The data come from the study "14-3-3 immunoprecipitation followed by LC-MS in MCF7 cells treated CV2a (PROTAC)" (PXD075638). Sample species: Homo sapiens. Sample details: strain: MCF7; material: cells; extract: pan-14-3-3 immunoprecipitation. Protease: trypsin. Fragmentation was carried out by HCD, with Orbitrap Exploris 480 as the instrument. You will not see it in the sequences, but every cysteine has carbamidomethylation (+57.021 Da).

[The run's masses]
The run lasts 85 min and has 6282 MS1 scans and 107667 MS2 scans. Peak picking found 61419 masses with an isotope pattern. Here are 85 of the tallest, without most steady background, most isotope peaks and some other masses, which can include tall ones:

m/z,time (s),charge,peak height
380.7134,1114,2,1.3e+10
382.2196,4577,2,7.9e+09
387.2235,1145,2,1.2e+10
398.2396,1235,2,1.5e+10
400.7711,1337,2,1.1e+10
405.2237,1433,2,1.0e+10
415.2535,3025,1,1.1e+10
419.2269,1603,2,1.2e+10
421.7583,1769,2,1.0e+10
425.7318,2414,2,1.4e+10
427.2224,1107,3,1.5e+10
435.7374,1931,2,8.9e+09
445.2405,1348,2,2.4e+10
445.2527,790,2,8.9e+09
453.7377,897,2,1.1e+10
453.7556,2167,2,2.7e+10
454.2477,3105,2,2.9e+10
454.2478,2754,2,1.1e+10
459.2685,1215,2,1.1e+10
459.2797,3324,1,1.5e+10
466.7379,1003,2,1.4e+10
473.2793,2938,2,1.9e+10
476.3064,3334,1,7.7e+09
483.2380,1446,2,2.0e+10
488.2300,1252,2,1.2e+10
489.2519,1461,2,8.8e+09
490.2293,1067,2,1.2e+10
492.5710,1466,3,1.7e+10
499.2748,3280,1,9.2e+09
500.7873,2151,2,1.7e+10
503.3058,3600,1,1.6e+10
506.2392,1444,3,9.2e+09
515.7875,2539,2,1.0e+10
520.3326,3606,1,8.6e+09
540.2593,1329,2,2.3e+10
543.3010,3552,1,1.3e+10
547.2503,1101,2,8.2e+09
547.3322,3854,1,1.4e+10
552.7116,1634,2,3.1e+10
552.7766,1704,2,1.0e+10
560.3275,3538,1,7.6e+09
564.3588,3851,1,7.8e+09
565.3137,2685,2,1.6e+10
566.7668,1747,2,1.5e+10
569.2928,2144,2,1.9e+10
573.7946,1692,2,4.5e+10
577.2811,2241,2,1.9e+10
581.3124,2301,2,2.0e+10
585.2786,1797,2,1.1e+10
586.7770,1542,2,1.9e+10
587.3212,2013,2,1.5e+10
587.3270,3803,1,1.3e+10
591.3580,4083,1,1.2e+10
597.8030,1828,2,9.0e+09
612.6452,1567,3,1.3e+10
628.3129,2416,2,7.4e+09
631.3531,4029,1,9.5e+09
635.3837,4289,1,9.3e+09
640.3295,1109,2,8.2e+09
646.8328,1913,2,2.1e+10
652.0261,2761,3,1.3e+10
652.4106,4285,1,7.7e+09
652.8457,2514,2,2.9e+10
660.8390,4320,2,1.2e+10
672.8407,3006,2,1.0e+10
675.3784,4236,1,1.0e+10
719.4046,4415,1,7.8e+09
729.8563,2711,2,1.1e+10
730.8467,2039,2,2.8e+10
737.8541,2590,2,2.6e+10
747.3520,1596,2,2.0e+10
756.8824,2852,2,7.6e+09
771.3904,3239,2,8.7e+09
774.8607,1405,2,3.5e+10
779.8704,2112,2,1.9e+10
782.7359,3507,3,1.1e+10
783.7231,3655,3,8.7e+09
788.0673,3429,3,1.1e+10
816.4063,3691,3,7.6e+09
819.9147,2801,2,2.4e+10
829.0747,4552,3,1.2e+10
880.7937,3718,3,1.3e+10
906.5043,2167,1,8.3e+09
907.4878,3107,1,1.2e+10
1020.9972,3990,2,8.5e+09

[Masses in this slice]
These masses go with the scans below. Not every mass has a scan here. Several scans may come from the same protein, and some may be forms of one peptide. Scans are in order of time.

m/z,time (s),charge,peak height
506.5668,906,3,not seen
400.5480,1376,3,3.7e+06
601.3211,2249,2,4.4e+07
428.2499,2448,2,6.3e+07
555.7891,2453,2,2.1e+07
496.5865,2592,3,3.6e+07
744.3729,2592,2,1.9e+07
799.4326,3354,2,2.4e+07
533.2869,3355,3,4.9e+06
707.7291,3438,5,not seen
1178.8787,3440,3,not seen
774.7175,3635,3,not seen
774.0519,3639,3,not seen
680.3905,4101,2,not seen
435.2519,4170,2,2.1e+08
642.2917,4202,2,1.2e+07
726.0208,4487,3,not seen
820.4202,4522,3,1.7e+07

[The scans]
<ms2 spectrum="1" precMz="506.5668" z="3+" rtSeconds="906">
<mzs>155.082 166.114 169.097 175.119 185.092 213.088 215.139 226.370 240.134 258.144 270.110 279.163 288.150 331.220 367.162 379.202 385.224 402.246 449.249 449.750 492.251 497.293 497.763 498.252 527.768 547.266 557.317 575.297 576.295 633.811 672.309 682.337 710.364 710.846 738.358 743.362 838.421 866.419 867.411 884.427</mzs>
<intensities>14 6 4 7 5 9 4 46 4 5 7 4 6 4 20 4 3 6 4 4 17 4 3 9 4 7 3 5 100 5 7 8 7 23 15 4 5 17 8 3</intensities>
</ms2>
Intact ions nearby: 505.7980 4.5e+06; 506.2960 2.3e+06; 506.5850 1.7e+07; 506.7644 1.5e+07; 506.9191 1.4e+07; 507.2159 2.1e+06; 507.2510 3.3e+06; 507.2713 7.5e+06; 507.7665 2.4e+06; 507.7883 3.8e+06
Candidate: SSSYTSISSDDGRR (probable, 90%)
From: NK-tumor recognition protein (NKTR, P30414)
Fragment matches:
m/z 175.119: y1
m/z 331.220: y2
m/z 166.114: y2^2+
m/z 547.266: y10^2+
m/z 672.309: y12^2+

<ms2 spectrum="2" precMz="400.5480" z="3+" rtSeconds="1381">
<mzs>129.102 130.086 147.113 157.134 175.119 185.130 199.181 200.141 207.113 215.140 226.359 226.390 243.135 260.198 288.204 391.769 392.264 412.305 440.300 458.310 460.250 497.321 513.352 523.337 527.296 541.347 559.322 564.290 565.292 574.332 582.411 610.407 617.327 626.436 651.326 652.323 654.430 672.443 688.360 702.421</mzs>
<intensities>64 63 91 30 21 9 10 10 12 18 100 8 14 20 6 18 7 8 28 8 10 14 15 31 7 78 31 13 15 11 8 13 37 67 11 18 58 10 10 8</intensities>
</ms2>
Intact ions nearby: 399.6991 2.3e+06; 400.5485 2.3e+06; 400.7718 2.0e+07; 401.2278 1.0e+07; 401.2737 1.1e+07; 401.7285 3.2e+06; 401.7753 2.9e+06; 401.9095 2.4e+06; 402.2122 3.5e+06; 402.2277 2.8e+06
Candidate: NIGFSHLQQR (uncertain, 60%)
From: Fanconi anemia group D2 protein (FANCD2, Q9BXW9), if the peptide is right
Fragment matches:
m/z 175.119: y1
m/z 527.296: y4-NH3
m/z 200.141: a2

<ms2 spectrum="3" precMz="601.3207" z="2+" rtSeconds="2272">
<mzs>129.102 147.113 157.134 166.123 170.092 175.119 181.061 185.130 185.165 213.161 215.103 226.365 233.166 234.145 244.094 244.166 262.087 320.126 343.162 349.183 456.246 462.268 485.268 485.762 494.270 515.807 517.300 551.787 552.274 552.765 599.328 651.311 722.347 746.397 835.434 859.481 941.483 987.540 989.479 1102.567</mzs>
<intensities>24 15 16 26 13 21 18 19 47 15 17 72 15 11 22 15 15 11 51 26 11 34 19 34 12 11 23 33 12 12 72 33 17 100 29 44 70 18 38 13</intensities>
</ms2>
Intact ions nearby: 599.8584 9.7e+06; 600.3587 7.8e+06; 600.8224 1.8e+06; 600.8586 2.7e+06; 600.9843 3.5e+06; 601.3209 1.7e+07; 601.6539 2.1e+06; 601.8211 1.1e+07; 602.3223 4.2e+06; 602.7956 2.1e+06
Candidate: VDQLFHLSSR (secure, 99%)
From: Non-receptor tyrosine-protein kinase TNK1 (TNK1, Q13470)
Fragment matches:
m/z 175.119: y1
m/z 349.183: y3
m/z 462.268: y4
m/z 599.328: y5
m/z 746.397: y6
m/z 859.481: y7
m/z 987.540: y8
m/z 494.270: y8^2+
m/z 1102.567: y9
m/z 551.787: y9^2+
m/z 215.103: b2
m/z 343.162: b3
m/z 456.246: b4
m/z 485.268: y8-H2O^2+
m/z 485.762: y8-NH3^2+
m/z 244.094: int(DQ)

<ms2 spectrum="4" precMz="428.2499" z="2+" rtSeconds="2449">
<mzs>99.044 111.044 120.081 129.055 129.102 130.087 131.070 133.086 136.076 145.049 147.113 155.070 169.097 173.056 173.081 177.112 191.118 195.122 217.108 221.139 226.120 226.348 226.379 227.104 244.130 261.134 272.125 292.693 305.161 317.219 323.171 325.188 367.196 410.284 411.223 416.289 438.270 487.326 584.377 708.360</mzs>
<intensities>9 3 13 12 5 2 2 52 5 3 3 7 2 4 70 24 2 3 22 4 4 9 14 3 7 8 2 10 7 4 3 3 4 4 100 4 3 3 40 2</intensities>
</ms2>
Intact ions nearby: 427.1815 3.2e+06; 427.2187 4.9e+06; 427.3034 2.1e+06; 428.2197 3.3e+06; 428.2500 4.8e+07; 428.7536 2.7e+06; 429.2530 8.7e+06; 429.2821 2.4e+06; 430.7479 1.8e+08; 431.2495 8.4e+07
Candidate: N(+0.98)GVPAVGLK (secure, 98%)
From: Coatomer subunit alpha (COPA, P53621)
Fragment matches:
m/z 147.113: y1
m/z 317.219: y3
m/z 416.289: y4
m/z 487.326: y5
m/z 584.377: y6
m/z 292.693: y6^2+
m/z 173.056: b2
m/z 272.125: b3
m/z 129.102: y1-H2O
m/z 130.087: y1-NH3
m/z 244.130: a3

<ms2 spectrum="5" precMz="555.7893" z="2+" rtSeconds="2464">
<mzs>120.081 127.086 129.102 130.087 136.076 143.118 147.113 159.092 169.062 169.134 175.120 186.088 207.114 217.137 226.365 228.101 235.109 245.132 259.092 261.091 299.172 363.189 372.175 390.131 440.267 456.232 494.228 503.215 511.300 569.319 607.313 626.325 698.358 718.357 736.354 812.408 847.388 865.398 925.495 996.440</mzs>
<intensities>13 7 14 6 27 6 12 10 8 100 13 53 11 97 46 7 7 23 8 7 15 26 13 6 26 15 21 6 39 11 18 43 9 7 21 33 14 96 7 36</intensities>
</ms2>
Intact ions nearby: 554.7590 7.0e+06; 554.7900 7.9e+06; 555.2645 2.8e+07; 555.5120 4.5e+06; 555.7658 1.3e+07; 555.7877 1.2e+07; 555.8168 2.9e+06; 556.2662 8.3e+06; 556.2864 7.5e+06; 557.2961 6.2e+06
Candidate: ANLWDAPPAR (secure, 99%)
From: Non-receptor tyrosine-protein kinase TNK1 (TNK1, Q13470)
Fragment matches:
m/z 175.120: y1
m/z 440.267: y4
m/z 511.300: y5
m/z 626.325: y6
m/z 812.408: y7
m/z 925.495: y8
m/z 186.088: b2
m/z 299.172: b3
m/z 169.062: b2-NH3
m/z 159.092: W immonium
Likely also present: LMEEIMSEK [z=2] - y1 147.113, b2 245.132, y3 363.189, y4 494.228, b4 503.215, y5 607.313, y6 736.354, y7 865.398, y8 996.440

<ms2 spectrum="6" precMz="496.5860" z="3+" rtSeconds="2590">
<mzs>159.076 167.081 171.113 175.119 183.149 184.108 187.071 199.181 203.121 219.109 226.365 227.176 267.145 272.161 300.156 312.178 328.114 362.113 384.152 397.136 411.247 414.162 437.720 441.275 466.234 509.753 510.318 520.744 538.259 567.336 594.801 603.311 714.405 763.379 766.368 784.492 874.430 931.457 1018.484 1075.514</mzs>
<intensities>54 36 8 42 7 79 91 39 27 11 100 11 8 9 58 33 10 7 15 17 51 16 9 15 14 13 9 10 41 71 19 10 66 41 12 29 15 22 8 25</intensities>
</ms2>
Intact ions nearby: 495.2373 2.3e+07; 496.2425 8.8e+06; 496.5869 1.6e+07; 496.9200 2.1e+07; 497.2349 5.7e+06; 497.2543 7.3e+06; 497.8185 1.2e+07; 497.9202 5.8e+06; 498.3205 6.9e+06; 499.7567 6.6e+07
Candidate: GELLGSGCFGVVHR (secure, 99%)
From: Non-receptor tyrosine-protein kinase TNK1 (TNK1, Q13470)
Fragment matches:
m/z 175.119: y1
m/z 312.178: y2
m/z 411.247: y3
m/z 510.318: y4
m/z 567.336: y5
m/z 714.405: y6
m/z 874.430: y7
m/z 437.720: y7^2+
m/z 931.457: y8
m/z 466.234: y8^2+
m/z 1018.484: y9
m/z 509.753: y9^2+
m/z 1075.514: y10
m/z 538.259: y10^2+
m/z 594.801: y11^2+
m/z 187.071: b2
m/z 300.156: b3
m/z 159.076: a2
m/z 272.161: a3
m/z 171.113: int(LG)
m/z 199.181: int(LL-CO)
m/z 227.176: int(LL)
m/z 362.113: int(GSGC)

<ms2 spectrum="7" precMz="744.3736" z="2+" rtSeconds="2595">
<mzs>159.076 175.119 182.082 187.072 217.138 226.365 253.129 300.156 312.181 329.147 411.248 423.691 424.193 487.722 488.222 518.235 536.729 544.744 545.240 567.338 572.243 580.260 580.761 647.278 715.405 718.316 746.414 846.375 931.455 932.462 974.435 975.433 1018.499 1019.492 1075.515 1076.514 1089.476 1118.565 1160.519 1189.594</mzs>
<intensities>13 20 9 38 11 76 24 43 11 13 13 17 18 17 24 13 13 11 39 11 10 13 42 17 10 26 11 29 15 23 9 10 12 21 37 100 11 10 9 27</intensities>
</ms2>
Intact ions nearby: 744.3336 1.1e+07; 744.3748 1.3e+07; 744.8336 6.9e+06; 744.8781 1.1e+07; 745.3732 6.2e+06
The same neutral mass as scan 6, in a different charge state and at about the same time. The peaks in common include scan 6's b3, y1, y2, y3, y5, y8, y9 and y10.
Candidate: GELLGSGCFGVVHR (secure, 99%)
From: Non-receptor tyrosine-protein kinase TNK1 (TNK1, Q13470)
Fragment matches:
m/z 175.119: y1
m/z 312.181: y2
m/z 411.248: y3
m/z 567.338: y5
m/z 931.455: y8
m/z 1018.499: y9
m/z 1075.515: y10
m/z 187.072: b2
m/z 300.156: b3
m/z 159.076: a2

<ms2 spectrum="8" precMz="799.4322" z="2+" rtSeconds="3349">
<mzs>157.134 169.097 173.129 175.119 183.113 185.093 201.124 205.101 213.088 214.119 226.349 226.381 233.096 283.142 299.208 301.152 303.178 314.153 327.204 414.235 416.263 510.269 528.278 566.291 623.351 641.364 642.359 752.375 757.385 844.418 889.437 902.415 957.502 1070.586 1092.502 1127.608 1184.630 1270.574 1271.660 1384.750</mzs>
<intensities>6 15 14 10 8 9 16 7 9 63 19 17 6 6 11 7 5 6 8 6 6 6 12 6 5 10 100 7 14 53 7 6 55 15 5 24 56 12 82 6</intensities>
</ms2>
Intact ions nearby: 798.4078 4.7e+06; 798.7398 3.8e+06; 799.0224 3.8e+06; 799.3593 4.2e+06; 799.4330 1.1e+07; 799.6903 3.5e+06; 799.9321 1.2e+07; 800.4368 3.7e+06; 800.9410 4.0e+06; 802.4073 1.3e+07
Candidate: AAALSGGLLSDPELQR (secure, 99%)
From: Non-receptor tyrosine-protein kinase TNK1 (TNK1, Q13470)
Fragment matches:
m/z 175.119: y1
m/z 303.178: y2
m/z 416.263: y3
m/z 642.359: y5
m/z 757.385: y6
m/z 844.418: y7
m/z 957.502: y8
m/z 1070.586: y9
m/z 1127.608: y10
m/z 1184.630: y11
m/z 1271.660: y12
m/z 1384.750: y13
m/z 214.119: b3
m/z 327.204: b4
m/z 414.235: b5
m/z 528.278: b7
m/z 641.364: b8
m/z 510.269: b7-H2O
m/z 623.351: b8-H2O
m/z 299.208: a4
m/z 173.129: int(LS-CO)
m/z 183.113: int(LS-H2O)
m/z 185.093: int(DP-CO)
m/z 201.124: int(LS)
m/z 213.088: int(DP)

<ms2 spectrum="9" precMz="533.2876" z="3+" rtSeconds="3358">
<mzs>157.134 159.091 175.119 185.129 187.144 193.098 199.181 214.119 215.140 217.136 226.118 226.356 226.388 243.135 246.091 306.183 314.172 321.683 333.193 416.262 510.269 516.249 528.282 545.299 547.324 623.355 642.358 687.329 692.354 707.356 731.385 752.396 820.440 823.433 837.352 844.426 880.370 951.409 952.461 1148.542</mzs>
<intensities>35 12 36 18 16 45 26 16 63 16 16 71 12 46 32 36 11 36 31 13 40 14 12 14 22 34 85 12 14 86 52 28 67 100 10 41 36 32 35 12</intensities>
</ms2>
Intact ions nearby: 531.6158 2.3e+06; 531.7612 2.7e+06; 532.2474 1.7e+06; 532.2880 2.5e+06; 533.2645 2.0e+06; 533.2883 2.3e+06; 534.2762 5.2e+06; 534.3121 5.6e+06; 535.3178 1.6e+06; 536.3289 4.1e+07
The same neutral mass as scan 8, in a different charge state and at about the same time. Shared peaks include that scan's b3, b7, y1, y3 and y5.
Candidate: AAALSGGLLSDPELQR (probable, 90%)
From: Non-receptor tyrosine-protein kinase TNK1 (TNK1, Q13470)
Fragment matches:
m/z 175.119: y1
m/z 416.262: y3
m/z 642.358: y5
m/z 321.683: y5^2+
m/z 214.119: b3
m/z 528.282: b7
m/z 510.269: b7-H2O
m/z 623.355: b8-H2O
Likely also present: GGMLCTLWK [z=2] - b3 246.091, y2 333.193, y4 547.324, y5 707.356, y6 820.440

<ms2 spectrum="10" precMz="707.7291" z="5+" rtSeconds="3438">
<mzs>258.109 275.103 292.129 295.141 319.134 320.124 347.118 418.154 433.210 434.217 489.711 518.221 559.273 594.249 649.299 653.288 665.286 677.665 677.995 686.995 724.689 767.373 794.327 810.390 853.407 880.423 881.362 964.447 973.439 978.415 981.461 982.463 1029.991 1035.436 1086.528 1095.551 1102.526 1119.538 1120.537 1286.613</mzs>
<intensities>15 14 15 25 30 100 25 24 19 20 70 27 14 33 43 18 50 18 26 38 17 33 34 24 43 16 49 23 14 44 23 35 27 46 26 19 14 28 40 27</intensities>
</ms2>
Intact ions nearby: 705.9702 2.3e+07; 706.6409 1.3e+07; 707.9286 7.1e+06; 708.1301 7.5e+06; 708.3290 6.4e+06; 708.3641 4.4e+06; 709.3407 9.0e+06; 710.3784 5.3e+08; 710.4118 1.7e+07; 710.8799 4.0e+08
Candidate: CWAPHPADRPSFSHLEGLLQEAGPSEACCVR (secure, 99%)
From: Non-receptor tyrosine-protein kinase TNK1 (TNK1, Q13470)
Fragment matches:
m/z 434.217: y3
m/z 594.249: y4
m/z 665.286: y5
m/z 794.327: y6
m/z 881.362: y7
m/z 978.415: y8
m/z 489.711: y8^2+
m/z 1035.436: y9
m/z 518.221: y9^2+
m/z 347.118: b2
m/z 418.154: b3
m/z 973.439: b17^2+
m/z 649.299: b17^3+
m/z 1029.991: b18^2+
m/z 686.995: b18^3+
m/z 1086.528: b19^2+
m/z 724.689: b19^3+
m/z 767.373: b20^3+
m/z 810.390: b21^3+
m/z 964.447: b17-H2O^2+
m/z 258.109: int(QE)

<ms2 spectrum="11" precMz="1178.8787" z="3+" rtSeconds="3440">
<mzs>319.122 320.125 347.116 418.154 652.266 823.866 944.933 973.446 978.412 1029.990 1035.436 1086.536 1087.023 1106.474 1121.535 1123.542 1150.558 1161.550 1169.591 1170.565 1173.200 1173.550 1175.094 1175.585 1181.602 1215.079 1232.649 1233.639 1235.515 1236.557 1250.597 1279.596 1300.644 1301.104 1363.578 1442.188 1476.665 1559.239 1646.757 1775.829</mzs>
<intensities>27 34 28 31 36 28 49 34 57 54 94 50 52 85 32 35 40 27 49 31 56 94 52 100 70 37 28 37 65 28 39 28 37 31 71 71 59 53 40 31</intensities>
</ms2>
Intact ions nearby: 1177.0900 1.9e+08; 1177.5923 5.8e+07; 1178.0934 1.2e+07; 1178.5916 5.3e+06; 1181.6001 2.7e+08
The same neutral mass as scan 10, in a different charge state and at about the same time. The peaks in common include scan 10's b2, b3, b17^2+, b18^2+, b19^2+, y8 and y9.
Candidate: CWAPHPADRPSFSHLEGLLQEAGPSEACCVR (probable, 90%)
From: Non-receptor tyrosine-protein kinase TNK1 (TNK1, Q13470)
Fragment matches:
m/z 978.412: y8
m/z 1035.436: y9
m/z 1106.474: y10
m/z 1235.515: y11
m/z 1363.578: y12
m/z 1476.665: y13
m/z 1775.829: y16
m/z 1300.644: y23^2+
m/z 1442.188: y26^2+
m/z 1559.239: y28^2+
m/z 347.116: b2
m/z 418.154: b3
m/z 652.266: b5
m/z 1646.757: b14
m/z 823.866: b14^2+
m/z 944.933: b16^2+
m/z 973.446: b17^2+
m/z 1029.990: b18^2+
m/z 1086.536: b19^2+
m/z 1150.558: b20^2+
m/z 1215.079: b21^2+
m/z 1250.597: b22^2+
m/z 1121.535: y20-H2O^2+
m/z 319.122: a2
m/z 1173.200: parent-NH3^3+

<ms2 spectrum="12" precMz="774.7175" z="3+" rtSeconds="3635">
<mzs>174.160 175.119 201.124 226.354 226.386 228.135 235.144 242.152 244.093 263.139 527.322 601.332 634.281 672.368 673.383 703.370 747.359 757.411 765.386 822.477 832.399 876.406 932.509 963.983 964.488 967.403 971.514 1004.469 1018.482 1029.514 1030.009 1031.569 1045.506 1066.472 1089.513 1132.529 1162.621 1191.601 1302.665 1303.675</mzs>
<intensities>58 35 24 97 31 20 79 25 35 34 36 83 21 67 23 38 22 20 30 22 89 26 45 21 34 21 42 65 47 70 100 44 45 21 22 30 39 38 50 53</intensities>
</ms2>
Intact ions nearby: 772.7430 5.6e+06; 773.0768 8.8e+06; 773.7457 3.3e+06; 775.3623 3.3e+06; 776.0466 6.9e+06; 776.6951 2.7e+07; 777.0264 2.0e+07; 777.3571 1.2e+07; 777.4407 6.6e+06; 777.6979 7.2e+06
Candidate: YVMGGPRPIPYAWCAPESLR with an M+2 precursor (probable, 90%)
From: Non-receptor tyrosine-protein kinase TNK1 (TNK1, Q13470)
Fragment matches:
m/z 175.119: y1
m/z 601.332: y5
m/z 672.368: y6
m/z 832.399: y7
m/z 1018.482: y8
m/z 1089.513: y9
m/z 963.983: y17^2+
m/z 1029.514: y18^2+
m/z 263.139: b2
m/z 971.514: b9
m/z 1302.665: b12
m/z 235.144: a2
m/z 964.488: y17^2+ iso1
m/z 1030.009: y18^2+ iso1
m/z 1303.675: b12 iso1

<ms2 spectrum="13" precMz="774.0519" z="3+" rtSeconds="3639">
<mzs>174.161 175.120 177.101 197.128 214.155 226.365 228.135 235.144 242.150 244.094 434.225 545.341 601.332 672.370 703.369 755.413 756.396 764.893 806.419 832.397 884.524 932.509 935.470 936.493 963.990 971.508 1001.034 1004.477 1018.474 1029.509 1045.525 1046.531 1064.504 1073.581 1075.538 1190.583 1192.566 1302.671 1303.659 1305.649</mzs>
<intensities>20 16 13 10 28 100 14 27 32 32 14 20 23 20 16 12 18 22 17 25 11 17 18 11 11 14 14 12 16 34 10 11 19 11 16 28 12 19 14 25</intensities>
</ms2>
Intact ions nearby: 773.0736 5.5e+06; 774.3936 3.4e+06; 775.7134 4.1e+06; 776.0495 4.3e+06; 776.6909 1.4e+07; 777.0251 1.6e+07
Candidate: YVMGGPRPIPYAWCAPESLR (probable, 90%)
From: Non-receptor tyrosine-protein kinase TNK1 (TNK1, Q13470)
Fragment matches:
m/z 175.120: y1
m/z 601.332: y5
m/z 672.370: y6
m/z 832.397: y7
m/z 1018.474: y8
m/z 935.470: y16^2+
m/z 963.990: y17^2+
m/z 1029.509: y18^2+
m/z 971.508: b9
m/z 1302.671: b12
m/z 1064.504: b19-H2O^2+
m/z 235.144: a2

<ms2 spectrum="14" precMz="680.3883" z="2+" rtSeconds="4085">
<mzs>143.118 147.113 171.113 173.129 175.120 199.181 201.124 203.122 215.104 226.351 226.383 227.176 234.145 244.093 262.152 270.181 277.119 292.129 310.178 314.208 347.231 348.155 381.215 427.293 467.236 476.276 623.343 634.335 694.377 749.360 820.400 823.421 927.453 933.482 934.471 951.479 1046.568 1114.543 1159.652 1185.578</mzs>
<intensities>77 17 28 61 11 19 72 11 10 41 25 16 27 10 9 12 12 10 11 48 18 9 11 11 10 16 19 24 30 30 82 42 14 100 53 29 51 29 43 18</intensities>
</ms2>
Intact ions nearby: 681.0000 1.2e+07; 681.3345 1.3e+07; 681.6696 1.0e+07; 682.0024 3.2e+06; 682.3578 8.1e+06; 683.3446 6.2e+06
Candidate: TVLLLADQMISR (secure, 99%)
From: Casein kinase I isoform delta (CSNK1D, P48730) (or a close relative)
Fragment matches:
m/z 175.120: y1
m/z 262.152: y2
m/z 634.335: y5
m/z 749.360: y6
m/z 820.400: y7
m/z 933.482: y8
m/z 1046.568: y9
m/z 1159.652: y10
m/z 201.124: b2
m/z 314.208: b3
m/z 427.293: b4
m/z 173.129: a2
m/z 199.181: int(LL-CO)
m/z 227.176: int(LL)
m/z 244.093: int(DQ)
Likely also present: GIVDQSQQAYQEAFEISK [z=3] - y1 147.113, b2 171.113, y2 234.145, b3 270.181, y3 347.231, y5 623.343, y6 694.377, y7 823.421, b9 927.453, y8 951.479, y9 1114.543, y10 1185.578

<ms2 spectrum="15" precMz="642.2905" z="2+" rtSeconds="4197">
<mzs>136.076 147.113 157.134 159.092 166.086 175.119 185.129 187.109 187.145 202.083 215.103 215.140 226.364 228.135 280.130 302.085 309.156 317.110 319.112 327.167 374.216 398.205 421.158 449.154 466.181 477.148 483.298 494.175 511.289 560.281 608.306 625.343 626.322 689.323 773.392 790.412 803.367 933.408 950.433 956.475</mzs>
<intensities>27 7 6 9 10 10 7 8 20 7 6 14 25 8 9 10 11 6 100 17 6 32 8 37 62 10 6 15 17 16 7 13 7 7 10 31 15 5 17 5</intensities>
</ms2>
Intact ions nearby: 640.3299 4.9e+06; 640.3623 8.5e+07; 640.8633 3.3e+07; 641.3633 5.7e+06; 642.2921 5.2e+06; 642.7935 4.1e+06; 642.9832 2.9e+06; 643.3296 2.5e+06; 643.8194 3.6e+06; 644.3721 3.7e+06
Candidate: SM(+15.99)VFNEGEAQR (probable, 85%)
From: Ribosome-binding protein 1 (RRBP1, Q9P2E9)
Fragment matches:
m/z 175.119: y1
m/z 374.216: y3
m/z 560.281: y5
m/z 689.323: y6
m/z 803.367: y7
m/z 950.433: y8
m/z 933.408: y8-NH3

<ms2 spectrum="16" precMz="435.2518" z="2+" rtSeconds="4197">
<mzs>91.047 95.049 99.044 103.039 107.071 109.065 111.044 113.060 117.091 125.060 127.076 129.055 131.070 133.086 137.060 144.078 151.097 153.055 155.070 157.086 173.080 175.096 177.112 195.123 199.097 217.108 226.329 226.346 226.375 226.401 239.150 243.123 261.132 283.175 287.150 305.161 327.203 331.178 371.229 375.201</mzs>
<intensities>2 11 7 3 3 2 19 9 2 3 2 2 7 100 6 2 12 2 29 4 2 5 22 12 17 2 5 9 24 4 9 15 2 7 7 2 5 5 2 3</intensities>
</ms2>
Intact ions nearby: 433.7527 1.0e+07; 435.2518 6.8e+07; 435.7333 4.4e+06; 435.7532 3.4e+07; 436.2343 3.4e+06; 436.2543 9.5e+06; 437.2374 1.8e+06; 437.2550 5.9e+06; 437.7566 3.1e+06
Candidate: no peptide assigned

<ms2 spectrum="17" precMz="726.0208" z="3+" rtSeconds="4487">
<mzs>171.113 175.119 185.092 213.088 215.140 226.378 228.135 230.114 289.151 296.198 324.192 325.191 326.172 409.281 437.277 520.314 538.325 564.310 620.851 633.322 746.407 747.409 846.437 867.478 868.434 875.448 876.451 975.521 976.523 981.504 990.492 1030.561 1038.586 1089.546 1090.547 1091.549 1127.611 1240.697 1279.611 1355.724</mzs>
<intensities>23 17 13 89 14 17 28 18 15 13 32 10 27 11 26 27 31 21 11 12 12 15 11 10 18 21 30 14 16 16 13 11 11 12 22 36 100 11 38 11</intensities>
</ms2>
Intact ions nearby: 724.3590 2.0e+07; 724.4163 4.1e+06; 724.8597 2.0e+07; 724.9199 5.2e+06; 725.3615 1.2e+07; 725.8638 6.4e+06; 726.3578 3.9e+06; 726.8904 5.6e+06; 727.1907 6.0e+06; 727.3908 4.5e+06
Candidate: METGDPITVIEGSPDSTIWK (uncertain, 60%); SSCCMGLSRVFFRAGTLAR (outside chance, 10%)
From: a variant or close relative of Non-receptor tyrosine-protein kinase TNK1 (TNK1, Q13470), if the peptide is right
Fragment matches (top candidate):
m/z 846.437: y7
m/z 990.492: y9

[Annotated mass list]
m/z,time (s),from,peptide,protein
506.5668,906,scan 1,SSSYTSISSDDGRR,NKTR
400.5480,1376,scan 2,NIGFSHLQQR (uncertain),"FANCD2, if the peptide is right"
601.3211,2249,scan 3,VDQLFHLSSR,TNK1
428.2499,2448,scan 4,N(+0.98)GVPAVGLK,COPA
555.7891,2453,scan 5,ANLWDAPPAR,TNK1
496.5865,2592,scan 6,GELLGSGCFGVVHR,TNK1
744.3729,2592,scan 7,GELLGSGCFGVVHR,TNK1
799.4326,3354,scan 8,AAALSGGLLSDPELQR,TNK1
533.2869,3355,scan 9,AAALSGGLLSDPELQR,TNK1
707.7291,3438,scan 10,CWAPHPADRPSFSHLEGLLQEAGPSEACCVR,TNK1
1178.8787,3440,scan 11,CWAPHPADRPSFSHLEGLLQEAGPSEACCVR,TNK1
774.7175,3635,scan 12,YVMGGPRPIPYAWCAPESLR with an M+2 precursor,TNK1
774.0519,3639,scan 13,YVMGGPRPIPYAWCAPESLR,TNK1
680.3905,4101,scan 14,TVLLLADQMISR,CSNK1D (or a close relative)
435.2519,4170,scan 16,unknown,-
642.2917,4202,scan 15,SM(+15.99)VFNEGEAQR,RRBP1
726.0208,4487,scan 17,METGDPITVIEGSPDSTIWK (uncertain),"a variant or close relative of TNK1, if the peptide is right"
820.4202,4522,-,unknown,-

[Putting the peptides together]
- Scans 3, 5, 6, 7, 8, 9, 10, 11, 12 and 13: 6 peptides of Non-receptor tyrosine-protein kinase TNK1 (TNK1, Q13470). These scans cover residues 119-132, 277-296, 359-389, 476-485, 578-593 and 630-639 of its 666 residues. Scan 17 may belong here too.